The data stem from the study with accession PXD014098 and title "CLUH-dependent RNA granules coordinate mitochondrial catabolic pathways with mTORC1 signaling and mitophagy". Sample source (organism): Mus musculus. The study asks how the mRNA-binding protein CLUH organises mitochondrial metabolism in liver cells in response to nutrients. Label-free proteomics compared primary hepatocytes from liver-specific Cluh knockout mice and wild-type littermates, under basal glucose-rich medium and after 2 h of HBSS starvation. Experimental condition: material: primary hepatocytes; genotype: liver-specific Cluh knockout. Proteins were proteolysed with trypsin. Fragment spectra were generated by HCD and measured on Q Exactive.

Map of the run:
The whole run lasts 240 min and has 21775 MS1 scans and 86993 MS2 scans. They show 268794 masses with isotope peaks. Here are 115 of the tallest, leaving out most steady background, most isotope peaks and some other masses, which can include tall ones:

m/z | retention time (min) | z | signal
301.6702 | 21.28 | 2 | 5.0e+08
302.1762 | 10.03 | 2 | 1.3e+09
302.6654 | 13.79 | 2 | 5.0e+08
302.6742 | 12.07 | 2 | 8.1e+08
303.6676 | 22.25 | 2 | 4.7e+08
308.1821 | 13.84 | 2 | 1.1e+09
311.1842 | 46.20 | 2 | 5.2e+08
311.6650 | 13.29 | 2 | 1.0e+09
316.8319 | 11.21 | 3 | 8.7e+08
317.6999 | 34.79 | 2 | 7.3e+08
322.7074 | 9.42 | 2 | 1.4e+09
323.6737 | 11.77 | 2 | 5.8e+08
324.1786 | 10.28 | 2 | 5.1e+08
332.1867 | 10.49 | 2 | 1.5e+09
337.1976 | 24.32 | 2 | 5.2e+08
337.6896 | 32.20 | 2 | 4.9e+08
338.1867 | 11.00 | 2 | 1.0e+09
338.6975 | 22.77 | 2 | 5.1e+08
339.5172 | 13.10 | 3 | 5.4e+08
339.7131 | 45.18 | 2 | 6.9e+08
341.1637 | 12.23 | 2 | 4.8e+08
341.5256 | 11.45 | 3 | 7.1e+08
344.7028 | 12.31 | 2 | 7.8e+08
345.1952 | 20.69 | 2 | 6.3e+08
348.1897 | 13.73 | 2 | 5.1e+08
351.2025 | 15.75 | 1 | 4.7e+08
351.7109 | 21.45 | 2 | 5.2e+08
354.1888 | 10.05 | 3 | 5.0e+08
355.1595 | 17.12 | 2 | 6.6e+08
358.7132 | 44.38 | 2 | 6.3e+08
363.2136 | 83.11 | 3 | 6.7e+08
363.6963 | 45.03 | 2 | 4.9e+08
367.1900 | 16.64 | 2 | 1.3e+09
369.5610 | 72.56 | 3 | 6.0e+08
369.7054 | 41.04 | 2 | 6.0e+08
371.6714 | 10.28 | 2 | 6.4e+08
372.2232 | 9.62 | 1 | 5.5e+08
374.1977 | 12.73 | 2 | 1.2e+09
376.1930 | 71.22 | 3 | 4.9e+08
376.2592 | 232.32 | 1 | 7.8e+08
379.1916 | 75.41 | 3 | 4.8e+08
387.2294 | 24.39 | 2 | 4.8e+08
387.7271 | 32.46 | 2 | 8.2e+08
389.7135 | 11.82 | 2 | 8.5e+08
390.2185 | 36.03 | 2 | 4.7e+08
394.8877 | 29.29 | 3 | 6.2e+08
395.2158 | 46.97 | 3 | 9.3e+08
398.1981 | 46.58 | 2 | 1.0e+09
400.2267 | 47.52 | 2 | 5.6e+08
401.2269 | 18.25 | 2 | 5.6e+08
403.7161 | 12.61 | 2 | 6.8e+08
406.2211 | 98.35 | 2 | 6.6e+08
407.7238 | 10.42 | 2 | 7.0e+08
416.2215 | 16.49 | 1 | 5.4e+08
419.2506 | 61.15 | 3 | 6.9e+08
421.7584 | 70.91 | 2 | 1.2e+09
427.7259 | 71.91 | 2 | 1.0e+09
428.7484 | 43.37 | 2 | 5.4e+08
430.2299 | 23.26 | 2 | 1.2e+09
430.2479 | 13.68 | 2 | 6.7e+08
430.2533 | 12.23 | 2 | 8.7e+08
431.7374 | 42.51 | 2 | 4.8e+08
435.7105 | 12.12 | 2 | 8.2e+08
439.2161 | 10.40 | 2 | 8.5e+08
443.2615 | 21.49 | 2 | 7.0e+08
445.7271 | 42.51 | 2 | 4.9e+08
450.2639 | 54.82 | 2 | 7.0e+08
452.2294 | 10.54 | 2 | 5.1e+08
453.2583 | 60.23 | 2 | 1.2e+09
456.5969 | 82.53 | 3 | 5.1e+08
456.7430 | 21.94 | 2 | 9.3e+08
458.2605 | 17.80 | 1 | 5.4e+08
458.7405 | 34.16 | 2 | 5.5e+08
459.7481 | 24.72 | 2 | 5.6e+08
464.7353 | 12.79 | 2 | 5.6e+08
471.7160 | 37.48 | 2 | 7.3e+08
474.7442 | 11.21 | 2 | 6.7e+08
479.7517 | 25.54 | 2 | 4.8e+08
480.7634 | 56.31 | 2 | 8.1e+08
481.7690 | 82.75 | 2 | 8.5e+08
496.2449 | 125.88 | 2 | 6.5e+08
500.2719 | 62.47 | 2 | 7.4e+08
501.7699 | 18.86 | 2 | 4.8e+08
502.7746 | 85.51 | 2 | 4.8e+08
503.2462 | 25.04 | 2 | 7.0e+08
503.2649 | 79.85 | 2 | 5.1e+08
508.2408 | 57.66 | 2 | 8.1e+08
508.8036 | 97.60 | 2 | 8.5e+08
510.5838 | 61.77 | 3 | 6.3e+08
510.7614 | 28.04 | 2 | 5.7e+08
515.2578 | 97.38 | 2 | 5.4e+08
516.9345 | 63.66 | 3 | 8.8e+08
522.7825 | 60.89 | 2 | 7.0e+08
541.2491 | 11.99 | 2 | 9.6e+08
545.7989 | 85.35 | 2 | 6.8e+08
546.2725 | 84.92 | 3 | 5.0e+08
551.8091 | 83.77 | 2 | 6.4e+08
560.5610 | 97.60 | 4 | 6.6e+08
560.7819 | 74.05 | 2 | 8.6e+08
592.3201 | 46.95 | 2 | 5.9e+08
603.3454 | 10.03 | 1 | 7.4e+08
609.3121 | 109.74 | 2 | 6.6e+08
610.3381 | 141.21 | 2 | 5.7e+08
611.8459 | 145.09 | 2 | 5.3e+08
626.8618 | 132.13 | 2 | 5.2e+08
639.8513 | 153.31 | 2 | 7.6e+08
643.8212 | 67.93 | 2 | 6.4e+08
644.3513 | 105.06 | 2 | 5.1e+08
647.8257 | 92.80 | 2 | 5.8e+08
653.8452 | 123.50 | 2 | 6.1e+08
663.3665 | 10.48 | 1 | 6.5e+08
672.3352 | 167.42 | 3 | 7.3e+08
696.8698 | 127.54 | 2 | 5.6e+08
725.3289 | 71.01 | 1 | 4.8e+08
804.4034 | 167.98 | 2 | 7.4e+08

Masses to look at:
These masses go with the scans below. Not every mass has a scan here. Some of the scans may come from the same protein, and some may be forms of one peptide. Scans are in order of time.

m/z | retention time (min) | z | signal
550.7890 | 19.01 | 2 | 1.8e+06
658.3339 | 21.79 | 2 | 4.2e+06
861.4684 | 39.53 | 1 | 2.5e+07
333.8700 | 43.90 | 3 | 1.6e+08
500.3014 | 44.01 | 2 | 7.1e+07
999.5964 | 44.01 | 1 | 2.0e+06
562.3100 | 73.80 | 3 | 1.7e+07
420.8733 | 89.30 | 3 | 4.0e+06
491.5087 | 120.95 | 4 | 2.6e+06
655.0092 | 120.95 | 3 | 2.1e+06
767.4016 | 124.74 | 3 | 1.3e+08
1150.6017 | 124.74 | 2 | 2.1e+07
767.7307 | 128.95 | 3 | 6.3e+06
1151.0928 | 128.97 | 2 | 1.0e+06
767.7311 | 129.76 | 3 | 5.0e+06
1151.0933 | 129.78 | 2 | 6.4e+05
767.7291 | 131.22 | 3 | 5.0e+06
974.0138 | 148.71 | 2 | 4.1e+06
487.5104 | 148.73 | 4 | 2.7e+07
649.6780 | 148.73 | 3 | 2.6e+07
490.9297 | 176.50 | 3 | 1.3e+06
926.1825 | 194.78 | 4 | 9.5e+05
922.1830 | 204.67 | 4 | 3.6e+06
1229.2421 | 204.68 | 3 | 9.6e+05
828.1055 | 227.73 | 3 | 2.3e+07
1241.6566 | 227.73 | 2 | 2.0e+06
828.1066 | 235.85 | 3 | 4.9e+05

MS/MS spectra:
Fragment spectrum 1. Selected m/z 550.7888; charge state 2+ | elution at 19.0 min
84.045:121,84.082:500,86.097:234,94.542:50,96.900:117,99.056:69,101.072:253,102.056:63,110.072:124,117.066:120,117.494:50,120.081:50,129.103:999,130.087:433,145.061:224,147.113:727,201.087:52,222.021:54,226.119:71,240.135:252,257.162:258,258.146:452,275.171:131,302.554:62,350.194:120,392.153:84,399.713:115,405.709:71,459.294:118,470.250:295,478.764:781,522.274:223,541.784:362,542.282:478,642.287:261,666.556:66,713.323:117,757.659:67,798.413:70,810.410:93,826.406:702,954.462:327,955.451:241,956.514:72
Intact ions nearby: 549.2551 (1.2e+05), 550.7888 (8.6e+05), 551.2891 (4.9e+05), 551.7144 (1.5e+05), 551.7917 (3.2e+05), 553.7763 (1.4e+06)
Fragment annotation: 84.045 is imm E-H2O, 84.082 is imm K-NH3, 86.097 is imm L/I, 101.072 is imm Q, 102.056 is imm E, 117.066 is a2+, 129.103 is y1-H2O+, 130.087 is y1-NH3+, 145.061 is b2+, 147.113 is y1+, 257.162 is y2-H2O+, 258.146 is y2-NH3+, 275.171 is y2+, 459.294 is y4+, 470.250 is y8-NH3++, 478.764 is y8++, 522.274 is y9++, 541.784 is prec-H2O++, 542.282 is prec-NH3++, 642.287 is b6+, 713.323 is b7+, 798.413 is a8+, 826.406 is b8+, 954.462 is b9+, 956.514 is y8+
Leading candidate: GSPERDALQK (0.99)
Source protein: Delta-1-pyrroline-5-carboxylate dehydrogenase, mitochondrial (Aldh4a1, Q8CHT0)

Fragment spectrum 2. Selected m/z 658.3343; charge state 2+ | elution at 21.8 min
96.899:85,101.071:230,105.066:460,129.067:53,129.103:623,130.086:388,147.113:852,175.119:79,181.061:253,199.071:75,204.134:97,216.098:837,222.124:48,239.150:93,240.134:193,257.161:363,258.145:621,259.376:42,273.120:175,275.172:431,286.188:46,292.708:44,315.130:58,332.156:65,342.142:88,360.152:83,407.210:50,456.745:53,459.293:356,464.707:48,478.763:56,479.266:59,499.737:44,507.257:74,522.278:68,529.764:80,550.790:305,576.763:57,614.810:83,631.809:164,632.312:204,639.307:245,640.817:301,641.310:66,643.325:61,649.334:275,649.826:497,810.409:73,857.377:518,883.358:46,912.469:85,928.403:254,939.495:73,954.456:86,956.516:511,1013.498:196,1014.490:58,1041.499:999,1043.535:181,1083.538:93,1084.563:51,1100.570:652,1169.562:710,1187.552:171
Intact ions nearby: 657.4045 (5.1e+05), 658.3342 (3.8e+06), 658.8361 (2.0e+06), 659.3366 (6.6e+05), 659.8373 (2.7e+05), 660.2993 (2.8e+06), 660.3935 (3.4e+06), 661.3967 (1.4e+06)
Against scan 1, the neutral mass is about 215.09 Da heavier. Recurring here: scan 1's y1+, y2+, y4+, y8+, y8++ and y9++. Shifted by that mass: scan 1's b2+ to 360.152 (b4+ here), b6+ to 857.377 (b8+ here), b8+ to 1041.499 (b10+ here), b9+ to 1169.562 (b11+ here).
Fragment annotation: 101.071 is imm Q, 129.103 is y1-H2O+, 130.086 is y1-NH3+, 147.113 is y1+, 199.071 is b2-NH3+, 216.098 is b2+, 257.161 is y2-H2O+, 258.145 is y2-NH3+, 273.120 is b3+, 275.172 is y2+, 332.156 is a4+, 342.142 is b4-H2O+, 360.152 is b4+, 459.293 is y4+, 464.707 is b9++, 478.763 is y8++, 479.266 is y8++ isotope, 522.278 is y9++, 550.790 is y10++, 576.763 is b11-NH3++, 649.334 is prec-H2O++, 649.826 is prec-NH3++, 857.377 is b8+, 939.495 is y8-NH3+, 956.516 is y8+, 1013.498 is a10+, 1041.499 is b10+, 1083.538 is y10-NH3+, 1100.570 is y10+, 1169.562 is b11+
Leading candidate: SQGSPERDALQK (0.99)
Source protein: Delta-1-pyrroline-5-carboxylate dehydrogenase, mitochondrial (Aldh4a1, Q8CHT0)

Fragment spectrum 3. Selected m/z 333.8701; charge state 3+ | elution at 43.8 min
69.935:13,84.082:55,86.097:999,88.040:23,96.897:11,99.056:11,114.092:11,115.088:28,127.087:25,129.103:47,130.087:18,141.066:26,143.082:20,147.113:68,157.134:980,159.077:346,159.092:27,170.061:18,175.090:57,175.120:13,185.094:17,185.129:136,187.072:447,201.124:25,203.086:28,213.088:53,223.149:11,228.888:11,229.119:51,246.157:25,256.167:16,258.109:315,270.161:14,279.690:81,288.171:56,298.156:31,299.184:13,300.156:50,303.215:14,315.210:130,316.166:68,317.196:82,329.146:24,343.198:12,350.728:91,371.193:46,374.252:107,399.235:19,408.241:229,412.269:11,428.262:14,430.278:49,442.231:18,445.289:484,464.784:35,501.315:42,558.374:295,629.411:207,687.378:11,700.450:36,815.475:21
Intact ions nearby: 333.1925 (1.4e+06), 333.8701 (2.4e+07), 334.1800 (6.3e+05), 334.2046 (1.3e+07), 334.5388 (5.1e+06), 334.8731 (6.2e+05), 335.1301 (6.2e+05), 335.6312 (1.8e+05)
Fragment annotation: 84.082 is imm K-NH3, 86.097 is imm L/I, 88.040 is imm D, 115.088 is internal AA-CO, 129.103 is y1-H2O+, 130.087 is y1-NH3+, 143.082 is internal AA, 147.113 is y1+, 157.134 is a2+, 159.077 is internal DA-CO, 185.129 is b2+, 187.072 is internal DA, 201.124 is internal ID-CO, 223.149 is y4++, 229.119 is internal ID, 256.167 is internal AAL, 258.109 is internal DAA, 279.690 is y5++, 299.184 is internal AAR, 300.156 is b3+, 303.215 is y2+, 315.210 is y6++, 343.198 is a4+, 350.728 is y7++, 371.193 is b4+, 374.252 is y3+, 399.235 is y8-H2O++, 408.241 is y8++, 412.269 is internal LAAR, 428.262 is y4-NH3+, 442.231 is b5+, 445.289 is y4+, 464.784 is y9++, 558.374 is y5+, 629.411 is y6+, 700.450 is y7+, 815.475 is y8+
Leading candidate: AIDAALAARK (0.99)
Source protein: Delta-1-pyrroline-5-carboxylate dehydrogenase, mitochondrial (Aldh4a1, Q8CHT0)

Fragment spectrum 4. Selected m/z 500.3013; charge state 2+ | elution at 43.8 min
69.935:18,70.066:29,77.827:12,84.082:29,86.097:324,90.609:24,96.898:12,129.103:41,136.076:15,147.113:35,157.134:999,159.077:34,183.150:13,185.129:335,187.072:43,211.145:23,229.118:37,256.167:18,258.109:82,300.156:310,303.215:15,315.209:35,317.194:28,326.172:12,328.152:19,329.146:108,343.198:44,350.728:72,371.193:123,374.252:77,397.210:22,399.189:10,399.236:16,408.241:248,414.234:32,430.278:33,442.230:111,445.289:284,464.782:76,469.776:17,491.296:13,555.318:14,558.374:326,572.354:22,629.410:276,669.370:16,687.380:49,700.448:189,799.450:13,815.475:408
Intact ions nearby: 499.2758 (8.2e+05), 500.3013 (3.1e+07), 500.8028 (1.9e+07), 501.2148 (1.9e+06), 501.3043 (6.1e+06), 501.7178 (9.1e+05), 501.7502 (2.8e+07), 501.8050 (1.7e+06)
The same neutral mass as scan 3, at another charge and at about the same time. The peaks in common include scan 3's y5+, y6+, y6++, y7+, y7++, y8+, y8++ and y9++.
Fragment annotation: 84.082 is imm K-NH3, 86.097 is imm L/I, 129.103 is y1-H2O+, 147.113 is y1+, 157.134 is a2+, 159.077 is internal DA-CO, 185.129 is b2+, 187.072 is internal DA, 229.118 is internal ID, 256.167 is internal AAL, 258.109 is internal DAA, 300.156 is b3+, 303.215 is y2+, 315.209 is y6++, 343.198 is a4+, 350.728 is y7++, 371.193 is b4+, 374.252 is y3+, 399.236 is y8-H2O++, 408.241 is y8++, 414.234 is a5+, 442.230 is b5+, 445.289 is y4+, 464.782 is y9++, 491.296 is prec-H2O++, 555.318 is b6+, 558.374 is y5+, 629.410 is y6+, 700.448 is y7+, 815.475 is y8+
Leading candidate: AIDAALAARK (0.99)
Source protein: Delta-1-pyrroline-5-carboxylate dehydrogenase, mitochondrial (Aldh4a1, Q8CHT0)

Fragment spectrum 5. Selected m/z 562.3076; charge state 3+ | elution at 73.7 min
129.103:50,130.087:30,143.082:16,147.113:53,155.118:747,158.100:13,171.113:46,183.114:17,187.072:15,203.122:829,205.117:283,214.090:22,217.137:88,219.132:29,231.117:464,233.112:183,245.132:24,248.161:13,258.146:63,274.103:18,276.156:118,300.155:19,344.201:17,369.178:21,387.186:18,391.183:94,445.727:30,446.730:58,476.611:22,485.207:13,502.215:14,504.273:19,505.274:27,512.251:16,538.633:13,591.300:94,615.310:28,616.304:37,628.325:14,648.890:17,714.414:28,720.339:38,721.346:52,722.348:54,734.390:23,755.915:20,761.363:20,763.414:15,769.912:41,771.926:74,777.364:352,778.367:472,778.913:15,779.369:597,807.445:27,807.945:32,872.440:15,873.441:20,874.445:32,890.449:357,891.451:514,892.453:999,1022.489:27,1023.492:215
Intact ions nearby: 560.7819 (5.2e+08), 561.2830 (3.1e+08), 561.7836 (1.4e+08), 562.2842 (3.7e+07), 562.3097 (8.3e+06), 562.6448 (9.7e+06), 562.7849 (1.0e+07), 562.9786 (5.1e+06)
Fragment annotation: 129.103 is y1-H2O+, 130.087 is y1-NH3+, 143.082 is b2+, 147.113 is y1+, 476.611 is y13+++, 538.633 is y15+++, 648.890 is y12++, 714.414 is y13++, 734.390 is b14++, 763.414 is y14-NH3++, 769.912 is b15++, 771.926 is y14++, 807.445 is y15++, 807.945 is y15++ isotope
Leading candidate: AADMLSGPRRAEVLAK (0.65); something else (0.35)
Source protein: Delta-1-pyrroline-5-carboxylate dehydrogenase, mitochondrial (Aldh4a1, Q8CHT0), if the peptide is right
Likely interfering peptide: VMIGESIDEK, charge 2, m/z 560.78; its peaks: 231.117 is b2+, 276.156 is y2+, 344.201 is b3+, 391.183 is y3+, 591.300 is y5+, 720.339 is y6+, 777.364 is y7+, 890.449 is y8+

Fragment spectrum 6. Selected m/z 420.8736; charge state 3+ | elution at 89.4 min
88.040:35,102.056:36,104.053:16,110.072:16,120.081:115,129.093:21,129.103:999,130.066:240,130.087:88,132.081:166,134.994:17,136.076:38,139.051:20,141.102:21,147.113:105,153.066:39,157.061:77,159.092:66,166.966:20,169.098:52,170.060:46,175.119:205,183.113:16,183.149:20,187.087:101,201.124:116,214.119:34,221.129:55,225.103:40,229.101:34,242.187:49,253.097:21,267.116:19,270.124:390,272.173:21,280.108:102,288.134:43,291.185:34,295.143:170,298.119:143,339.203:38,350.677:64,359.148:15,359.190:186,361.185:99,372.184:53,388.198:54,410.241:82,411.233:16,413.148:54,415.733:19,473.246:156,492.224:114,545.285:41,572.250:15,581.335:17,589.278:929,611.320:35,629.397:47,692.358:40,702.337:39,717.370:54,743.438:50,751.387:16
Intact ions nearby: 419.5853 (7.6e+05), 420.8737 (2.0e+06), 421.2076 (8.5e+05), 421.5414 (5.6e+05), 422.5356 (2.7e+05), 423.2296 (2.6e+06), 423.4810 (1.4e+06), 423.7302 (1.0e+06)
Fragment annotation: 88.040 is imm D, 102.056 is a1+, 104.053 is imm M, 159.092 is imm W, 175.119 is y1+, 288.134 is a2+, 295.143 is y5++, 298.119 is b2-H2O+, 350.677 is y6-NH3++, 359.190 is y6++, 361.185 is y3+, 413.148 is b3-H2O+, 415.733 is y7++, 473.246 is y8++, 492.224 is y4+, 572.250 is y5-NH3+, 589.278 is y5+, 717.370 is y6+
Leading candidate: EWDLKPMADR (0.99)
Source protein: Delta-1-pyrroline-5-carboxylate dehydrogenase, mitochondrial (Aldh4a1, Q8CHT0)

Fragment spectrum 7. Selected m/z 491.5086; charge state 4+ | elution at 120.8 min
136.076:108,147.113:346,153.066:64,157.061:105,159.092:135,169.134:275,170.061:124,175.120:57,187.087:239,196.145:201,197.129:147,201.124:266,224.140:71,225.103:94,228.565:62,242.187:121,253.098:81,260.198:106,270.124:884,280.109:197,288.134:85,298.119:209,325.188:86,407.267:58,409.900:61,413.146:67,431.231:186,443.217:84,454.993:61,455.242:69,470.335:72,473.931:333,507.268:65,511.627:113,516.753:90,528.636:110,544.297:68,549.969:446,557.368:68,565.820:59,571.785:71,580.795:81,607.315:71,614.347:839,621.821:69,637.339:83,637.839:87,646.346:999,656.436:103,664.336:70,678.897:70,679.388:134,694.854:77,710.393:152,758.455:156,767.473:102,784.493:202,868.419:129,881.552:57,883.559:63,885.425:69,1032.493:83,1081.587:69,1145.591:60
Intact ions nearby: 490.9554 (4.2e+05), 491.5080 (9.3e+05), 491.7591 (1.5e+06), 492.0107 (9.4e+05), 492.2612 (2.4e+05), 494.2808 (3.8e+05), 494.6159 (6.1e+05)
Fragment annotation: 147.113 is y1+, 159.092 is imm W, 242.187 is y2-H2O+, 260.198 is y2+, 288.134 is a2+, 298.119 is b2-H2O+, 407.267 is y3+, 413.146 is b3-H2O+, 431.231 is y11+++, 473.931 is y12+++, 511.627 is y13+++, 549.969 is y14+++, 614.347 is y11-CH4SO++, 637.339 is y11-H2O++, 637.839 is y11-NH3++, 646.346 is y11++, 710.393 is y12++
Leading candidate: EWDLKPM[Oxidation]ADRAQVFLK (0.90)
Source protein: Delta-1-pyrroline-5-carboxylate dehydrogenase, mitochondrial (Aldh4a1, Q8CHT0)

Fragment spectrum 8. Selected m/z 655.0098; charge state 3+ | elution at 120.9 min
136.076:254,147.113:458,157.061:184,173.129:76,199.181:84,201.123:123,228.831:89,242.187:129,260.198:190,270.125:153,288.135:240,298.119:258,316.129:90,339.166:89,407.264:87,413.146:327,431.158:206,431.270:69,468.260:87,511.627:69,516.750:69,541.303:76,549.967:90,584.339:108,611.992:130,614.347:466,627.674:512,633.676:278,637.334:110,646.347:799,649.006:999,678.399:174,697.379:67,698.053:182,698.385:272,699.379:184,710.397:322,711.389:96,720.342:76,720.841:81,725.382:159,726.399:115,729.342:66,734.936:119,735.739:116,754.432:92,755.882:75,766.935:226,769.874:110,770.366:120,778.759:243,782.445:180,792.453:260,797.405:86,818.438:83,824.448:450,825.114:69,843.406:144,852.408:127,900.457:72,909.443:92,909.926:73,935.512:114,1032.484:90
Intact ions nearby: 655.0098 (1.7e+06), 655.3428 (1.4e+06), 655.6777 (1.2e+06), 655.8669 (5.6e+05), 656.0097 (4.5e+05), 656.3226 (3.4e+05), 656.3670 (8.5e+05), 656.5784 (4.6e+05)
Same neutral mass as scan 7, at another charge and at about the same time. The peaks in common include scan 7's y1+, y2+, y3+, y11++, y12++, y13+++ and y14+++.
Fragment annotation: 147.113 is y1+, 242.187 is y2-H2O+, 260.198 is y2+, 288.135 is a2+, 298.119 is b2-H2O+, 316.129 is b2+, 407.264 is y3+, 413.146 is b3-H2O+, 431.158 is b3+, 431.270 is y7++, 511.627 is y13+++, 549.967 is y14+++, 611.992 is y15+++, 614.347 is y11-CH4SO++, 633.676 is prec-CH4SO+++, 637.334 is y11-H2O++, 646.347 is y11++, 649.006 is prec-H2O+++, 678.399 is y12-CH4SO++, 710.397 is y12++, 720.342 is b12-H2O++, 720.841 is b12-NH3++, 729.342 is b12++, 734.936 is y13-CH4SO++, 766.935 is y13++, 769.874 is b13-H2O++, 770.366 is b13-NH3++, 792.453 is y14-CH4SO++, 824.448 is y14++, 843.406 is b14-H2O++, 852.408 is b14++
Leading candidate: EWDLKPM[Oxidation]ADRAQVFLK (0.99)
Source protein: Delta-1-pyrroline-5-carboxylate dehydrogenase, mitochondrial (Aldh4a1, Q8CHT0)

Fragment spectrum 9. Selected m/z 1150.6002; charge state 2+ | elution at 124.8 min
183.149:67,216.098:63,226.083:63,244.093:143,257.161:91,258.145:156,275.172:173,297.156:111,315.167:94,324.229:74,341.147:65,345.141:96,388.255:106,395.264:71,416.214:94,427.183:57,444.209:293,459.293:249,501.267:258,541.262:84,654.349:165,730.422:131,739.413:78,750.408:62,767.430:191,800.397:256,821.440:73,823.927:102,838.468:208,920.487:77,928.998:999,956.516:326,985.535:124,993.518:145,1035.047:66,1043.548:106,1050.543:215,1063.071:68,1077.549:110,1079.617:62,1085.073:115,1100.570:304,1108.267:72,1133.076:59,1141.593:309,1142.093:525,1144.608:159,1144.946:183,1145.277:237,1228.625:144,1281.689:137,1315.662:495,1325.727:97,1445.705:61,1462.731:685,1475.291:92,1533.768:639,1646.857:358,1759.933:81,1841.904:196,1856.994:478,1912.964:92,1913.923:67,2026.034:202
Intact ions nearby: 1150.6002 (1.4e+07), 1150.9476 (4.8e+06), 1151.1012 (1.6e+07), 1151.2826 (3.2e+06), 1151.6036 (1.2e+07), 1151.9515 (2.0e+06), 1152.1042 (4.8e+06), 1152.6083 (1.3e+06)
Compared with scan 2, the neutral mass is about 984.53 Da heavier. Recurring here: scan 2's y2+, y4+, y8+ and y10+. Moved by the same mass: scan 2's b8+ to 1841.904 (b17+ here), b10+ to 2026.034 (b19+ here).
Fragment annotation: 216.098 is internal TN, 226.083 is internal NE-H2O, 244.093 is internal NE, 257.161 is y2-H2O+, 258.145 is y2-NH3+, 275.172 is y2+, 297.156 is b3-H2O+, 315.167 is b3+, 324.229 is internal PIL, 341.147 is internal NEP, 345.141 is internal TNE, 388.255 is y3+, 395.264 is internal PILA, 416.214 is a4+, 427.183 is b4-NH3+, 444.209 is b4+, 459.293 is y4+, 541.262 is b5+, 654.349 is b6+, 730.422 is y6+, 750.408 is b7-NH3+, 767.430 is b7+, 821.440 is b8-NH3+, 823.927 is y15++, 838.468 is b8+, 920.487 is y17-NH3++, 928.998 is y17++, 956.516 is y8+, 985.535 is b9+, 993.518 is y18++, 1043.548 is y9+, 1050.543 is y19++, 1077.549 is b20++, 1100.570 is y10+, 1141.593 is prec-H2O++, 1142.093 is prec-NH3++, 1228.625 is y11+, 1315.662 is y12+, 1445.705 is y13-NH3+, 1462.731 is y13+, 1533.768 is y14+, 1646.857 is y15+, 1759.933 is y16+, 1841.904 is b17+, 1856.994 is y17+, 2026.034 is b19+
Leading candidate: VTNEPILAFSQGSPERDALQK (0.99)
Source protein: Delta-1-pyrroline-5-carboxylate dehydrogenase, mitochondrial (Aldh4a1, Q8CHT0)

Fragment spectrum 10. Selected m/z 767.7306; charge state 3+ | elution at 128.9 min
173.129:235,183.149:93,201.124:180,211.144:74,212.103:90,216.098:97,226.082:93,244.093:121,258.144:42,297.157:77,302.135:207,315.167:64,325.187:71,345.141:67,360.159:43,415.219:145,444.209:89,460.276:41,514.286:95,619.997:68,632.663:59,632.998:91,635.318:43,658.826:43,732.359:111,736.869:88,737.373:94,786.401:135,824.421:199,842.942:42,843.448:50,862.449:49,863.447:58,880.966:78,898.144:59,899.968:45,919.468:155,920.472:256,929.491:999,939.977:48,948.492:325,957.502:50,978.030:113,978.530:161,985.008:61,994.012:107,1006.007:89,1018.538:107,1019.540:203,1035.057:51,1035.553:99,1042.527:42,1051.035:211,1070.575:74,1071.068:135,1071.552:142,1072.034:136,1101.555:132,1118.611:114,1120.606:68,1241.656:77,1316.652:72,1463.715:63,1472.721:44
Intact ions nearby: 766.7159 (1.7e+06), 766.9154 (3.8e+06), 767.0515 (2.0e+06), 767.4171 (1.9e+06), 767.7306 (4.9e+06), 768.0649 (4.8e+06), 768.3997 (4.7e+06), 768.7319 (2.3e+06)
Compared with scan 9, the neutral mass is about 0.98 Da heavier. Recurring here: scan 9's b3+ and b4+. Moved by the same mass: that scan's y4+ to 460.276, y8+ to 957.502, y10+ to 1101.555, y12+ to 1316.652, y13+ to 1463.715.
Fragment annotation: 173.129 is a2+, 183.149 is internal PI-CO, 201.124 is b2+, 211.144 is internal PI, 216.098 is internal TN, 226.082 is internal NE-H2O, 244.093 is internal NE, 258.144 is y2-H2O+, 297.157 is b3-H2O+, 315.167 is b3+, 345.141 is internal TNE, 444.209 is b4+, 460.276 is y4+, 658.826 is y12++, 732.359 is y13++, 824.421 is y15++, 880.966 is y16++, 929.491 is y17++, 957.502 is y8+, 985.008 is y18-H2O++, 994.012 is y18++, 1042.527 is y19-NH3++, 1051.035 is y19++, 1101.555 is y10+, 1316.652 is y12+, 1463.715 is y13+
Leading candidate: VTNEPILAFSQGSPERDALQ[Deamidated]K (0.95)
Source protein: Delta-1-pyrroline-5-carboxylate dehydrogenase, mitochondrial (Aldh4a1, Q8CHT0)

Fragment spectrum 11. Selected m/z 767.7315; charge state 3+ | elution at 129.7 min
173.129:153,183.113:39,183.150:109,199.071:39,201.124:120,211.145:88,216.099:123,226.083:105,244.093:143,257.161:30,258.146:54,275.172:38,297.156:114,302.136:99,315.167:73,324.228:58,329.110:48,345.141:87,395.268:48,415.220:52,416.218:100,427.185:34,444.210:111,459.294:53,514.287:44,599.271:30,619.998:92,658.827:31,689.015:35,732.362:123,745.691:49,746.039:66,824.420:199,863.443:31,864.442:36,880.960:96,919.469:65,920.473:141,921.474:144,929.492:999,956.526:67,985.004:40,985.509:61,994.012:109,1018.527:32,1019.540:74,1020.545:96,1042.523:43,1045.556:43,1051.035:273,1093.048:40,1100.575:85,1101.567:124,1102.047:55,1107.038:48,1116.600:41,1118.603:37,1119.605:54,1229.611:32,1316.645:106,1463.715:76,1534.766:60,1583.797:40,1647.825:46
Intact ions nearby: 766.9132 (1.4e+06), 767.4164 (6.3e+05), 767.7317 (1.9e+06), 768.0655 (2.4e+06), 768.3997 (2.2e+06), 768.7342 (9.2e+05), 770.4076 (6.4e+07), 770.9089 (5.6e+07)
The same precursor as scan 10. A modification may sit on another residue here, which would move the fragments between the two sites. Shared peaks include that scan's y12++, y13+, y13++, y15++, y16++, y17++, y18++ and y19++.
Fragment annotation: 173.129 is a2+, 183.113 is b2-H2O+, 183.150 is internal PI-CO, 201.124 is b2+, 211.145 is internal PI, 216.099 is internal TN, 226.083 is internal NE-H2O, 244.093 is internal NE, 257.161 is y2-H2O+, 258.146 is y2-NH3+, 275.172 is y2+, 297.156 is b3-H2O+, 315.167 is b3+, 324.228 is internal PIL, 345.141 is internal TNE, 395.268 is internal PILA, 416.218 is a4+, 427.185 is b4-NH3+, 444.210 is b4+, 459.294 is y4+, 658.827 is y12++, 732.362 is y13++, 824.420 is y15++, 864.442 is b16++, 880.960 is y16++, 929.492 is y17++, 956.526 is y8+, 985.004 is y18-H2O++, 985.509 is y18-H2O++ isotope, 994.012 is y18++, 1042.523 is y19-NH3++, 1051.035 is y19++, 1093.048 is y20-NH3++, 1100.575 is y10+, 1101.567 is y20++, 1229.611 is y11+, 1316.645 is y12+, 1463.715 is y13+, 1534.766 is y14+, 1647.825 is y15+
Leading candidate: VTNEPILAFSQ[Deamidated]GSPERDALQK (0.98)
Source protein: Delta-1-pyrroline-5-carboxylate dehydrogenase, mitochondrial (Aldh4a1, Q8CHT0)

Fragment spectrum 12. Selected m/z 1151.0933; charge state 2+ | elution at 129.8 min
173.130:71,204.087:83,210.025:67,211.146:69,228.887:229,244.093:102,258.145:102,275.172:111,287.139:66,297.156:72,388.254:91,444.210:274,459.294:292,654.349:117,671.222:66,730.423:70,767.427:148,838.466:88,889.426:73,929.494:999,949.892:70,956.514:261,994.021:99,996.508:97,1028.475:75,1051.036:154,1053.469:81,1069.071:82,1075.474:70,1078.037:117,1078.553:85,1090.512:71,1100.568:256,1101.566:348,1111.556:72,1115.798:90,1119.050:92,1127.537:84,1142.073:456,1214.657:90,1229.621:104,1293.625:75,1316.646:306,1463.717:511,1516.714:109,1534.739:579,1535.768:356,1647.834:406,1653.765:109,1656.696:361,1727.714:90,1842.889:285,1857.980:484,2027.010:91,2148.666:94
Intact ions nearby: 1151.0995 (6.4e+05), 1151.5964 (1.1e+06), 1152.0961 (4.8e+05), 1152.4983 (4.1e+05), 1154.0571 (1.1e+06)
The same neutral mass as scan 11, in a different charge state and at about the same time. Shared peaks include that scan's y12+, y13+, y14+, y15+, y17++, y18++, y19++ and y20++.
Fragment annotation: 173.130 is a2+, 211.146 is internal PI, 244.093 is internal NE, 258.145 is y2-NH3+, 275.172 is y2+, 297.156 is b3-H2O+, 388.254 is y3+, 444.210 is b4+, 459.294 is y4+, 654.349 is b6+, 730.423 is y6+, 767.427 is b7+, 838.466 is b8+, 929.494 is y17++, 956.514 is y8+, 994.021 is y18++, 1051.036 is y19++, 1078.037 is b20++, 1100.568 is y10+, 1101.566 is y20++, 1142.073 is prec-H2O++, 1229.621 is y11+, 1316.646 is y12+, 1463.717 is y13+, 1534.739 is y14+, 1647.834 is y15+, 1842.889 is b17+, 1857.980 is y17+, 2027.010 is b19+
Leading candidate: VTNEPILAFSQ[Deamidated]GSPERDALQK (0.99)
Source protein: Delta-1-pyrroline-5-carboxylate dehydrogenase, mitochondrial (Aldh4a1, Q8CHT0)

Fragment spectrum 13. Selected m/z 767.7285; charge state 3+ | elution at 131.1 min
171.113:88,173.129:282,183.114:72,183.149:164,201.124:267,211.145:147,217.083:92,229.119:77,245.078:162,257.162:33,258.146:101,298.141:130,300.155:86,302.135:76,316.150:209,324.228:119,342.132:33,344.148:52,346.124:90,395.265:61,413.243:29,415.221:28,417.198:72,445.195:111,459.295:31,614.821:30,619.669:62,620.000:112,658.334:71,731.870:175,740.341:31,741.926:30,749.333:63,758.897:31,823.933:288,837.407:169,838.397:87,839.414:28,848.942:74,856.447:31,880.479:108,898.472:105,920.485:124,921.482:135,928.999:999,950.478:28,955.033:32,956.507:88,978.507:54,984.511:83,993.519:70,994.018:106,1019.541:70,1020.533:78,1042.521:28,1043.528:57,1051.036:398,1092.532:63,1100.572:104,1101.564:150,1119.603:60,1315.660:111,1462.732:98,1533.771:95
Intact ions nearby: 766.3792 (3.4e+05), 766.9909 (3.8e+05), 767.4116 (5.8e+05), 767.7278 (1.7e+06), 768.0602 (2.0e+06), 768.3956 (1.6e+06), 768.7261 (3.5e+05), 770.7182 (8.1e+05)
The same neutral mass as scan 12, at another charge. A modification may sit on another residue here, which would move the fragments between the two sites. The peaks in common include scan 12's y4+, y8+, y10+, y19++ and y20++.
Fragment annotation: 173.129 is a2+, 183.114 is b2-H2O+, 183.149 is internal PI-CO, 201.124 is b2+, 211.145 is internal PI, 217.083 is internal TN[Deamidated], 245.078 is internal N[Deamidated]E, 257.162 is y2-H2O+, 258.146 is y2-NH3+, 298.141 is b3-H2O+, 300.155 is internal DAL, 316.150 is b3+, 324.228 is internal PIL, 342.132 is internal N[Deamidated]EP, 346.124 is internal TN[Deamidated]E, 395.265 is internal PILA, 417.198 is a4+, 445.195 is b4+, 459.295 is y4+, 614.821 is y11++, 658.334 is y12++, 731.870 is y13++, 823.933 is y15++, 880.479 is y16++, 920.485 is y17-NH3++, 928.999 is y17++, 956.507 is y8+, 984.511 is y18-H2O++, 993.519 is y18++, 994.018 is y18++ isotope, 1042.521 is y19-NH3++, 1051.036 is y19++, 1100.572 is y10+, 1101.564 is y20++, 1315.660 is y12+, 1462.732 is y13+, 1533.771 is y14+
Leading candidate: VTN[Deamidated]EPILAFSQGSPERDALQK (0.99)
Source protein: Delta-1-pyrroline-5-carboxylate dehydrogenase, mitochondrial (Aldh4a1, Q8CHT0)

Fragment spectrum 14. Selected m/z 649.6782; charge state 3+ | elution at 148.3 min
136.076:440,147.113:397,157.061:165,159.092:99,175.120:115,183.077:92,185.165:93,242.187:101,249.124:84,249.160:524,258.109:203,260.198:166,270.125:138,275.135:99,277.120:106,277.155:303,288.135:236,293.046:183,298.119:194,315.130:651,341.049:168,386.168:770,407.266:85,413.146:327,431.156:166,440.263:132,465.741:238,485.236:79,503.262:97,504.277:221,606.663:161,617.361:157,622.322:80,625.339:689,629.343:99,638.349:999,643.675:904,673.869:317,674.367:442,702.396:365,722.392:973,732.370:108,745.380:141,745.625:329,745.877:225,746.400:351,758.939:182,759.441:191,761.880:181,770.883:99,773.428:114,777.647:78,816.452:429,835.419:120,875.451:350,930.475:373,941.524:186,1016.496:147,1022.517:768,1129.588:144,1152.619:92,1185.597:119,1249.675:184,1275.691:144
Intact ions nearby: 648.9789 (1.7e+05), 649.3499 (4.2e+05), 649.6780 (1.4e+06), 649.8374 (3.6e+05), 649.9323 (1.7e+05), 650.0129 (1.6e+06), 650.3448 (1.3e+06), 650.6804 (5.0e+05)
Relative to scan 7, this peptide measures about 15.99 Da lighter. The peaks in common include that scan's y1+, y2+ and y3+. Shifted by that mass, divided by the ion's charge: scan 7's y11++ to 638.349, y12++ to 702.396.
Fragment annotation: 147.113 is y1+, 159.092 is imm W, 242.187 is y2-H2O+, 260.198 is y2+, 288.135 is a2+, 298.119 is b2-H2O+, 407.266 is y3+, 413.146 is b3-H2O+, 431.156 is b3+, 606.663 is y15+++, 617.361 is y5-NH3+, 629.343 is y11-H2O++, 638.349 is y11++, 643.675 is prec-H2O+++, 702.396 is y12++, 758.939 is y13++, 759.441 is y13++ isotope, 761.880 is b13-H2O++, 770.883 is b13++, 816.452 is y14++, 835.419 is b14-H2O++, 1275.691 is y11+
Leading candidate: EWDLKPMADRAQVFLK (0.90)
Source protein: Delta-1-pyrroline-5-carboxylate dehydrogenase, mitochondrial (Aldh4a1, Q8CHT0)

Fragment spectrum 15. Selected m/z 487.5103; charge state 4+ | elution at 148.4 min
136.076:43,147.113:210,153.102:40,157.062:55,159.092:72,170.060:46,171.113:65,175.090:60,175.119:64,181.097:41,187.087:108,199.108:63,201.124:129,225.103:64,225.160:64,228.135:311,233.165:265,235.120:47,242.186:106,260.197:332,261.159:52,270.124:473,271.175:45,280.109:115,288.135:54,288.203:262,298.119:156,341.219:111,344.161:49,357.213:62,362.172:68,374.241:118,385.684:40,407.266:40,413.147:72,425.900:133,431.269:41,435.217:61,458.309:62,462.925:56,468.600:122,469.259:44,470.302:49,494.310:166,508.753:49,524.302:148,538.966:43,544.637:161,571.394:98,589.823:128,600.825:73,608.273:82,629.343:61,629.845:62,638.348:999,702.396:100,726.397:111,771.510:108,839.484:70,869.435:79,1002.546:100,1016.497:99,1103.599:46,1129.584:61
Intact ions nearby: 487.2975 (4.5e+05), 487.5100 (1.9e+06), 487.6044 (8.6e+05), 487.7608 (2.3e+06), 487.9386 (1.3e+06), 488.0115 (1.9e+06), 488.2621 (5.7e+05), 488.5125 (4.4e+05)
Same neutral mass as scan 14, at another charge and at about the same time. Shared peaks include that scan's y1+, y2+, y3+, y11++ and y12++.
Fragment annotation: 147.113 is y1+, 159.092 is imm W, 242.186 is y2-H2O+, 260.197 is y2+, 288.135 is a2+, 298.119 is b2-H2O+, 357.213 is internal DLK, 407.266 is y3+, 413.147 is b3-H2O+, 425.900 is y11+++, 431.269 is y7++, 468.600 is y12+++, 524.302 is y9++, 544.637 is y14+++, 589.823 is y10++, 629.343 is y11-H2O++, 629.845 is y11-H2O++ isotope, 638.348 is y11++, 702.396 is y12++
Leading candidate: EWDLKPMADRAQVFLK (0.99)
Source protein: Delta-1-pyrroline-5-carboxylate dehydrogenase, mitochondrial (Aldh4a1, Q8CHT0)

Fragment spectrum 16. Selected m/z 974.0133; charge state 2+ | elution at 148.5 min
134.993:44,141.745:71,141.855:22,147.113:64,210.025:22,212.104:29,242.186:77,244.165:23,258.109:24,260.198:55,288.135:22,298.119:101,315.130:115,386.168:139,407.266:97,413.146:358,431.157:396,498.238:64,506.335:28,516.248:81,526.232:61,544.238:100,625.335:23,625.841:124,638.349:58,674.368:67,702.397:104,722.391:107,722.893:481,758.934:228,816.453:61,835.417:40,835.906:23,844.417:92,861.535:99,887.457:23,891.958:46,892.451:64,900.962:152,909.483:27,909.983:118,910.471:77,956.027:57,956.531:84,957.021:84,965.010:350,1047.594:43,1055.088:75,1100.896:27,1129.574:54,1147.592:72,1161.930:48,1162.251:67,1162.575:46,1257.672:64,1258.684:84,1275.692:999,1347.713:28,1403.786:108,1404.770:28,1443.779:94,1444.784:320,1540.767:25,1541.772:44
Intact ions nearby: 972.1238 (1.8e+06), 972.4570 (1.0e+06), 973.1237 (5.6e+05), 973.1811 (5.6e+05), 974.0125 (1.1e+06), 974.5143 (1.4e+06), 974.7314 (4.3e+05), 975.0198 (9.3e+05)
Same neutral mass as scan 15, at another charge and at about the same time. The peaks in common include that scan's y1+, y2+, y3+, y11++ and y12++.
Fragment annotation: 147.113 is y1+, 242.186 is y2-H2O+, 260.198 is y2+, 288.135 is a2+, 298.119 is b2-H2O+, 407.266 is y3+, 413.146 is b3-H2O+, 431.157 is b3+, 506.335 is y4+, 516.248 is a4+, 526.232 is b4-H2O+, 544.238 is b4+, 638.349 is y11++, 702.397 is y12++, 758.934 is y13++, 816.453 is y14++, 835.417 is b14-H2O++, 835.906 is b14-NH3++, 844.417 is b14++, 861.535 is y7+, 891.958 is b15-H2O++, 892.451 is b15-NH3++, 900.962 is b15++, 965.010 is prec-H2O++, 1047.594 is y9+, 1257.672 is y11-H2O+, 1258.684 is y11-H2O+ isotope, 1275.692 is y11+, 1403.786 is y12+, 1540.767 is b13+, 1541.772 is b13+ isotope
Leading candidate: EWDLKPMADRAQVFLK (0.99)
Source protein: Delta-1-pyrroline-5-carboxylate dehydrogenase, mitochondrial (Aldh4a1, Q8CHT0)

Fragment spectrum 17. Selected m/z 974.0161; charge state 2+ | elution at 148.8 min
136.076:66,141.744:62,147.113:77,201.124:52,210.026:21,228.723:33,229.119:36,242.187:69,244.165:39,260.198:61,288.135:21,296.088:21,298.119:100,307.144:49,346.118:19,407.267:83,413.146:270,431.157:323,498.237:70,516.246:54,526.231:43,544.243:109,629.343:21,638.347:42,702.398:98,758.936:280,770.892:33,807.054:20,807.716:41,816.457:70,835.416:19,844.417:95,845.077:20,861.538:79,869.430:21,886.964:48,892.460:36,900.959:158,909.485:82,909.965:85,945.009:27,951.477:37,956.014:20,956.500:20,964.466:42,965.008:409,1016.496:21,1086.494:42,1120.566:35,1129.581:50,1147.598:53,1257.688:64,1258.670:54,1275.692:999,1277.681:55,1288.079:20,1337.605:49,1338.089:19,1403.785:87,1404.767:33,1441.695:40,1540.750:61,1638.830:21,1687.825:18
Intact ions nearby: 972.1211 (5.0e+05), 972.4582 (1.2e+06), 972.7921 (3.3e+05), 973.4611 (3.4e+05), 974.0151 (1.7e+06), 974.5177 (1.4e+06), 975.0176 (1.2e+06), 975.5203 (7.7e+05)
The same neutral mass as scan 14, in a different charge state. Recurring here: that scan's y1+, y2+, y3+, y11+, y11++, y12++, y13++ and y14++.
Fragment annotation: 147.113 is y1+, 201.124 is internal DL-CO, 229.119 is internal DL, 242.187 is y2-H2O+, 260.198 is y2+, 288.135 is a2+, 298.119 is b2-H2O+, 407.267 is y3+, 413.146 is b3-H2O+, 431.157 is b3+, 516.246 is a4+, 526.231 is b4-H2O+, 544.243 is b4+, 629.343 is y11-H2O++, 638.347 is y11++, 702.398 is y12++, 758.936 is y13++, 770.892 is b13++, 816.457 is y14++, 835.416 is b14-H2O++, 844.417 is b14++, 861.538 is y7+, 892.460 is b15-NH3++, 900.959 is b15++, 909.485 is y15++, 965.008 is prec-H2O++, 1086.494 is b9+, 1257.688 is y11-H2O+, 1258.670 is y11-NH3+, 1275.692 is y11+, 1403.785 is y12+, 1441.695 is b12+, 1540.750 is b13+, 1687.825 is b14+
Leading candidate: EWDLKPMADRAQVFLK (0.99)
Source protein: Delta-1-pyrroline-5-carboxylate dehydrogenase, mitochondrial (Aldh4a1, Q8CHT0)

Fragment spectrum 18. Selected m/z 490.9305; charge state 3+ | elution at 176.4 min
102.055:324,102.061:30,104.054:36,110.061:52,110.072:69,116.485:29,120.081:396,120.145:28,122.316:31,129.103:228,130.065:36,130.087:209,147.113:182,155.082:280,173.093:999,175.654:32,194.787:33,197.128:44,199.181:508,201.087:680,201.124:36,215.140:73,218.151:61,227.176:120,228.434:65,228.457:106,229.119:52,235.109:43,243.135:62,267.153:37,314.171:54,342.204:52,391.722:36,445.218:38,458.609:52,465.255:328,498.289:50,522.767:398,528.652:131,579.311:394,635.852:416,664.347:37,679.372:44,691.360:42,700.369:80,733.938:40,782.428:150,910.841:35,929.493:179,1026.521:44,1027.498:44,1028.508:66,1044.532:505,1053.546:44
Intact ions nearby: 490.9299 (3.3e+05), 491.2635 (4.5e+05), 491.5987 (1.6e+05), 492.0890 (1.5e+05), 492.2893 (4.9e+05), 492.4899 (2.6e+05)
Fragment annotation: 102.055 is imm E, 120.081 is imm F, 129.103 is y1-H2O+, 130.087 is y1-NH3+, 147.113 is y1+, 173.093 is a2+, 199.181 is internal LI-CO, 201.087 is b2+, 201.124 is y2-NH3+, 215.140 is internal EL-CO, 218.151 is y2+, 227.176 is internal LI, 229.119 is internal ID, 243.135 is internal EL, 314.171 is b3+, 342.204 is internal LID, 391.722 is y6++, 465.255 is y7++, 522.767 is y8++, 579.311 is y9++, 635.852 is y10++, 691.360 is y11-H2O++, 700.369 is y11++, 782.428 is y6+, 929.493 is y7+, 1026.521 is y8-H2O+, 1027.498 is y8-NH3+, 1044.532 is y8+
Leading candidate: AELIDFFRFNAK (0.99)
Source protein: Delta-1-pyrroline-5-carboxylate dehydrogenase, mitochondrial (Aldh4a1, Q8CHT0)

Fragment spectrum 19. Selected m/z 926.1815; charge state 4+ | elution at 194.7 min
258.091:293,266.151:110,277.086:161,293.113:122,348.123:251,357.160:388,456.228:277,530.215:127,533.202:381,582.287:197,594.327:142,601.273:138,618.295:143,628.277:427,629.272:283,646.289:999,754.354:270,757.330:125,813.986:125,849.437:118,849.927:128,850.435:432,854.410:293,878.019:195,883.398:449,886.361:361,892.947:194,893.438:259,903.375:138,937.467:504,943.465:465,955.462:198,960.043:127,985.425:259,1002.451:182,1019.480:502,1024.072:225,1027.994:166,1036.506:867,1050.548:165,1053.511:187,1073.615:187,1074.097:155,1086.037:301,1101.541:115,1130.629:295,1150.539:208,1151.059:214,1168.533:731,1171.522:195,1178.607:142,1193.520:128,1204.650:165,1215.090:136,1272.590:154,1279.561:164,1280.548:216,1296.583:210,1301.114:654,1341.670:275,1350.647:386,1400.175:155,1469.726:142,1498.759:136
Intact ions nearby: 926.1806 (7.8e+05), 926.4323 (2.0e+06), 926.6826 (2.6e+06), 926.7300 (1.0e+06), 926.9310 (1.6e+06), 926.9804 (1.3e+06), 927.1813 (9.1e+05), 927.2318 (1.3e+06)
Fragment annotation: 258.091 is internal PC[Carbamidomethyl], 277.086 is internal M[Oxidation]E, 348.123 is internal M[Oxidation]EA, 357.160 is internal PC[Carbamidomethyl]V, 456.228 is internal PC[Carbamidomethyl]VV, 533.202 is b5+, 582.287 is b6-CH4SO+, 618.295 is a6+, 628.277 is b6-H2O+, 629.272 is b6-NH3+, 646.289 is b6+, 849.437 is y14++, 850.435 is y7+, 892.947 is y15++, 903.375 is b8+, 937.467 is y8+, 943.465 is y16++, 985.425 is b9-NH3+, 1002.451 is b9+, 1019.480 is y26+++, 1027.994 is y17-NH3++, 1036.506 is y17++, 1050.548 is y9+, 1086.037 is y18++, 1178.607 is y10+, 1215.090 is y20++, 1272.590 is y21++, 1301.114 is y22++, 1341.670 is y11+, 1350.647 is y23++, 1400.175 is y24++, 1469.726 is y12+
Leading candidate: GQM[Oxidation]EAIPC[Carbamidomethyl]VVGDEEVWTSDIQYQLSPFNHAHK (0.99)
Source protein: Delta-1-pyrroline-5-carboxylate dehydrogenase, mitochondrial (Aldh4a1, Q8CHT0)

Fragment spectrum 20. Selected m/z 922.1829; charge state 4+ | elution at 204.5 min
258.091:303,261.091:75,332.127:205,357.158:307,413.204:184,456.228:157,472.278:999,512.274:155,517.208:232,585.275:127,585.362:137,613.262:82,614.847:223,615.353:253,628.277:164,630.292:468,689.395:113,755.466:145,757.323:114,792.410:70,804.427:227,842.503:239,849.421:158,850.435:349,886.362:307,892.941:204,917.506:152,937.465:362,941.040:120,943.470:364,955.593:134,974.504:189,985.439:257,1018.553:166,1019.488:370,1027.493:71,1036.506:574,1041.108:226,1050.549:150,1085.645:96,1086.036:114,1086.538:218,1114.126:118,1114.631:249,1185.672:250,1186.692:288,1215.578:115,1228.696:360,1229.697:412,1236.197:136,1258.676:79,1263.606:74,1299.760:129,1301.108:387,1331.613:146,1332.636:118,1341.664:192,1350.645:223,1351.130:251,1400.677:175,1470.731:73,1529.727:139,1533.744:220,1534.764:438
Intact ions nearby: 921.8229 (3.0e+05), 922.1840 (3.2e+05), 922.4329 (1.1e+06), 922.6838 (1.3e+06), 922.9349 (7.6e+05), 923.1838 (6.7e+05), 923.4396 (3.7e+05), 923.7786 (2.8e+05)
Against scan 19, this peptide measures about 15.99 Da lighter. The peaks in common include scan 19's y14++, y15++, y16++, y17++, y18++, y22++, y23++ and y26+++. Moved by the same mass: that scan's b5+ to 517.208, b6+ to 630.292.
Fragment annotation: 332.127 is internal MEA, 357.158 is internal PC[Carbamidomethyl]V, 456.228 is internal PC[Carbamidomethyl]VV, 517.208 is b5+, 613.262 is b6-NH3+, 628.277 is internal PC[Carbamidomethyl]VVGD, 630.292 is b6+, 849.421 is y14++, 850.435 is y7+, 892.941 is y15++, 937.465 is y8+, 943.470 is y16++, 1019.488 is y26+++, 1027.493 is y17-H2O++, 1036.506 is y17++, 1050.549 is y9+, 1086.036 is y18++, 1086.538 is y18++ isotope, 1301.108 is y22++, 1341.664 is y11+, 1350.645 is y23++
Leading candidate: GQMEAIPC[Carbamidomethyl]VVGDEEVWTSDIQYQLSPFNHAHK (0.90)
Source protein: Delta-1-pyrroline-5-carboxylate dehydrogenase, mitochondrial (Aldh4a1, Q8CHT0)

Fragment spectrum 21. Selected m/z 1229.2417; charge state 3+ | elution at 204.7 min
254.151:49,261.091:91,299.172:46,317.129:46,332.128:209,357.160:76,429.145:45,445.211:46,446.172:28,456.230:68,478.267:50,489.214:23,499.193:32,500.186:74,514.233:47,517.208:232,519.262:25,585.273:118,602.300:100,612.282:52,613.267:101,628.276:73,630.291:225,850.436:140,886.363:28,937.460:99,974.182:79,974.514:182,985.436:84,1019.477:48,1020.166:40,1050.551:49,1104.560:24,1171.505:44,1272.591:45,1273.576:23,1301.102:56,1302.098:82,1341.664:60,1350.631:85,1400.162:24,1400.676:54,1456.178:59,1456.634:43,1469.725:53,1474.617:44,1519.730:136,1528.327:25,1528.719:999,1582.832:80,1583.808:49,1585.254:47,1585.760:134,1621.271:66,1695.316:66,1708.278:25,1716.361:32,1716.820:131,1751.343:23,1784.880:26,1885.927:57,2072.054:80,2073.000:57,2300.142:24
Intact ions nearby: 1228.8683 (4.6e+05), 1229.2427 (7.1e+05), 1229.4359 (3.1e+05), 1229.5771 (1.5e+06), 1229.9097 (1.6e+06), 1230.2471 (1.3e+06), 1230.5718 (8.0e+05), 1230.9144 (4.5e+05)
Same neutral mass as scan 20, in a different charge state and at about the same time. Shared peaks include that scan's b5+, b6+, y7+, y8+, y9+, y11+, y22++ and y23++.
Fragment annotation: 261.091 is internal ME, 317.129 is b3+, 332.128 is internal MEA, 357.160 is internal PC[Carbamidomethyl]V, 429.145 is b4-NH3+, 445.211 is internal MEAI, 446.172 is b4+, 456.230 is internal PC[Carbamidomethyl]VV, 489.214 is a5+, 499.193 is b5-H2O+, 500.186 is b5-NH3+, 517.208 is b5+, 602.300 is a6+, 612.282 is b6-H2O+, 613.267 is b6-NH3+, 628.276 is internal PC[Carbamidomethyl]VVGD, 630.291 is b6+, 850.436 is y7+, 937.460 is y8+, 1050.551 is y9+, 1272.591 is y21++, 1301.102 is y22++, 1341.664 is y11+, 1350.631 is y23++, 1400.162 is y24++, 1469.725 is y12+, 1519.730 is y26-H2O++, 1528.719 is y26++, 1582.832 is y13+, 1585.254 is y27++, 1585.760 is y27++ isotope, 1784.880 is y15+, 1885.927 is y16+, 2300.142 is y19+
Leading candidate: GQMEAIPC[Carbamidomethyl]VVGDEEVWTSDIQYQLSPFNHAHK (0.99)
Source protein: Delta-1-pyrroline-5-carboxylate dehydrogenase, mitochondrial (Aldh4a1, Q8CHT0)

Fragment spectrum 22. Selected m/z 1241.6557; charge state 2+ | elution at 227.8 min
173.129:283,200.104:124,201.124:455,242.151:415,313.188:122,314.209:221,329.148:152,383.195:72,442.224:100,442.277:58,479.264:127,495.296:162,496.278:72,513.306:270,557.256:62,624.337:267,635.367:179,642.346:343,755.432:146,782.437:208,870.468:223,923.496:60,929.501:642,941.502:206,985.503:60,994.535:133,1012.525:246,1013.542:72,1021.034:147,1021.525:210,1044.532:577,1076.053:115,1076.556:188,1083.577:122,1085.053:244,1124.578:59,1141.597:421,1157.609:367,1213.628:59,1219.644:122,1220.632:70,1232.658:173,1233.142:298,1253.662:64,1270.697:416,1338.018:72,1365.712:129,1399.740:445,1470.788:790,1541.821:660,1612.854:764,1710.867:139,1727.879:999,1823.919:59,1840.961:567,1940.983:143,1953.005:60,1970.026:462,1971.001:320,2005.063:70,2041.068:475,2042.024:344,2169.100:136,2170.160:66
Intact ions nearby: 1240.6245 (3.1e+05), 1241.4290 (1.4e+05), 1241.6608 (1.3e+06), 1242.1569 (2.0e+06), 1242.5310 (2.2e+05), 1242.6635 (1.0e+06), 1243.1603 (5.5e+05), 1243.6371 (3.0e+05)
Relative to scan 18, this peptide measures about 1011.53 Da heavier. Recurring here: that scan's y6+, y7+ and y8+. Shifted by that mass, divided by the ion's charge: scan 18's y9++ to 1085.053 (y19++ here), y10++ to 1141.597 (y20++ here).
Fragment annotation: 173.129 is a2+, 200.104 is internal QA, 201.124 is b2+, 242.151 is internal IQ, 313.188 is internal IQA, 314.209 is b3+, 329.148 is internal QAE, 479.264 is y4+, 495.296 is b5-H2O+, 496.278 is b5-NH3+, 513.306 is b5+, 624.337 is b6-H2O+, 635.367 is y5+, 642.346 is b6+, 755.432 is b7+, 782.437 is y6+, 870.468 is b8+, 923.496 is b9-H2O+, 929.501 is y7+, 941.502 is b9+, 985.503 is y17++, 994.535 is b10-H2O+, 1012.525 is b10+, 1021.034 is y18++, 1044.532 is y8+, 1076.053 is b19++, 1076.556 is y19-NH3++, 1083.577 is b11+, 1085.053 is y19++, 1124.578 is b20-NH3++, 1141.597 is y20++, 1157.609 is y9+, 1232.658 is prec-H2O++, 1233.142 is prec-NH3++, 1253.662 is y10-NH3+, 1270.697 is y10+, 1399.740 is y11+, 1470.788 is y12+, 1541.821 is y13+, 1612.854 is y14+, 1710.867 is y15-NH3+, 1727.879 is y15+, 1823.919 is y16-NH3+, 1840.961 is y16+, 1953.005 is y17-NH3+, 1970.026 is y17+, 2041.068 is y18+, 2169.100 is y19+
Leading candidate: TVIQAEIDAAAELIDFFRFNAK (0.99)
Source protein: Delta-1-pyrroline-5-carboxylate dehydrogenase, mitochondrial (Aldh4a1, Q8CHT0)

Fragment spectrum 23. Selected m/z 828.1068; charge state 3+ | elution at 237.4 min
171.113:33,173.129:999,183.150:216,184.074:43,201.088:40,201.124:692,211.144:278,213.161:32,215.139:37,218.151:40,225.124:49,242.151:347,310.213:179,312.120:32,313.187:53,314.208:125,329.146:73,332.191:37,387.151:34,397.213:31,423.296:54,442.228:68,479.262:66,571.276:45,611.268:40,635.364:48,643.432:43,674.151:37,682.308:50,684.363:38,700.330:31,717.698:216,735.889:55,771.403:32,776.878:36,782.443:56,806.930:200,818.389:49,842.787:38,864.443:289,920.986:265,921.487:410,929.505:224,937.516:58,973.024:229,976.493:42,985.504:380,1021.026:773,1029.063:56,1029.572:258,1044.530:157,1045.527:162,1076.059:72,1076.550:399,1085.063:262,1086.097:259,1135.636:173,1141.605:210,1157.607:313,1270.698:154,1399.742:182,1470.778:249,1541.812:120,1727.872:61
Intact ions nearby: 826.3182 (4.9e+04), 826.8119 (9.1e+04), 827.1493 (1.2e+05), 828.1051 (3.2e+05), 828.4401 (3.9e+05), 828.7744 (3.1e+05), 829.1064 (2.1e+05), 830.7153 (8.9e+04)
Same neutral mass as scan 22, at another charge, but 10 min later. Shared peaks include that scan's y11+, y12+, y13+, y15+, y17++, y18++, y19++ and y20++.
Fragment annotation: 173.129 is a2+, 201.088 is internal AE, 201.124 is b2+, 213.161 is internal VI, 218.151 is y2+, 242.151 is internal IQ, 313.187 is internal IQA, 314.208 is b3+, 329.146 is internal QAE, 332.191 is y3+, 442.228 is internal IQAE, 479.262 is y4+, 635.364 is y5+, 735.889 is y12++, 806.930 is y14++, 864.443 is y15++, 920.986 is y16++, 921.487 is y16++ isotope, 929.505 is y7+, 976.493 is y17-H2O++, 985.504 is y17++, 1021.026 is y18++, 1044.530 is y8+, 1045.527 is y8+ isotope, 1076.059 is b19++, 1076.550 is y19-NH3++, 1085.063 is y19++, 1141.605 is y20++, 1157.607 is y9+, 1270.698 is y10+, 1399.742 is y11+, 1470.778 is y12+, 1541.812 is y13+, 1727.872 is y15+
Leading candidate: TVIQAEIDAAAELIDFFRFNAK (0.99)
Source protein: Delta-1-pyrroline-5-carboxylate dehydrogenase, mitochondrial (Aldh4a1, Q8CHT0)

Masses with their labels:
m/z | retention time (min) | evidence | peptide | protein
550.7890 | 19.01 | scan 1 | GSPERDALQK | Aldh4a1
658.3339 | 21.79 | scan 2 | SQGSPERDALQK | Aldh4a1
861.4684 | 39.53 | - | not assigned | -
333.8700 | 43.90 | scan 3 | AIDAALAARK | Aldh4a1
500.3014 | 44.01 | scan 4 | AIDAALAARK | Aldh4a1
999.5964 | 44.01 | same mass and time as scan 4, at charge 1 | AIDAALAARK | Aldh4a1
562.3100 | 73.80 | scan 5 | AADMLSGPRRAEVLAK (uncertain) | Aldh4a1, if the peptide is right
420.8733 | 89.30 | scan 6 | EWDLKPMADR | Aldh4a1
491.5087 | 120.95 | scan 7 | EWDLKPM[Oxidation]ADRAQVFLK | Aldh4a1
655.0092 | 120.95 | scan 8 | EWDLKPM[Oxidation]ADRAQVFLK | Aldh4a1
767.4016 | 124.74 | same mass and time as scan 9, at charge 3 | VTNEPILAFSQGSPERDALQK | Aldh4a1
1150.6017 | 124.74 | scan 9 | VTNEPILAFSQGSPERDALQK | Aldh4a1
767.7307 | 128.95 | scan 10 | VTNEPILAFSQGSPERDALQ[Deamidated]K | Aldh4a1
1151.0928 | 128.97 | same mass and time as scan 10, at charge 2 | VTNEPILAFSQGSPERDALQ[Deamidated]K | Aldh4a1
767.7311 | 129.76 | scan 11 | VTNEPILAFSQ[Deamidated]GSPERDALQK | Aldh4a1
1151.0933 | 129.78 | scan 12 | VTNEPILAFSQ[Deamidated]GSPERDALQK | Aldh4a1
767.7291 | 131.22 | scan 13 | VTN[Deamidated]EPILAFSQGSPERDALQK | Aldh4a1
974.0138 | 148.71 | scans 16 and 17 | EWDLKPMADRAQVFLK | Aldh4a1
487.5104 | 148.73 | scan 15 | EWDLKPMADRAQVFLK | Aldh4a1
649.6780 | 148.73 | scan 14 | EWDLKPMADRAQVFLK | Aldh4a1
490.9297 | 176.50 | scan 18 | AELIDFFRFNAK | Aldh4a1
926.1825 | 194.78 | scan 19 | GQM[Oxidation]EAIPC[Carbamidomethyl]VVGDEEVWTSDIQYQLSPFNHAHK | Aldh4a1
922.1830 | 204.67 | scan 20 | GQMEAIPC[Carbamidomethyl]VVGDEEVWTSDIQYQLSPFNHAHK | Aldh4a1
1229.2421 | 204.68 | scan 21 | GQMEAIPC[Carbamidomethyl]VVGDEEVWTSDIQYQLSPFNHAHK | Aldh4a1
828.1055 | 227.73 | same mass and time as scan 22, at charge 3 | TVIQAEIDAAAELIDFFRFNAK | Aldh4a1
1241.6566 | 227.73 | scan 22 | TVIQAEIDAAAELIDFFRFNAK | Aldh4a1
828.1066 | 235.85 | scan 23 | TVIQAEIDAAAELIDFFRFNAK | Aldh4a1

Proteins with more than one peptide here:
- Scans 1, 2, 3, 4, 6, 7, 8, 9, 10, 11, 12, 13, 14, 15, 16, 17, 18, 19, 20, 21, 22 and 23: 9 peptides of Delta-1-pyrroline-5-carboxylate dehydrogenase, mitochondrial (Aldh4a1, Q8CHT0). These scans cover residues 31-51, 58-89, 104-129 and 153-174 of its 562 residues. Scan 5 may belong here too.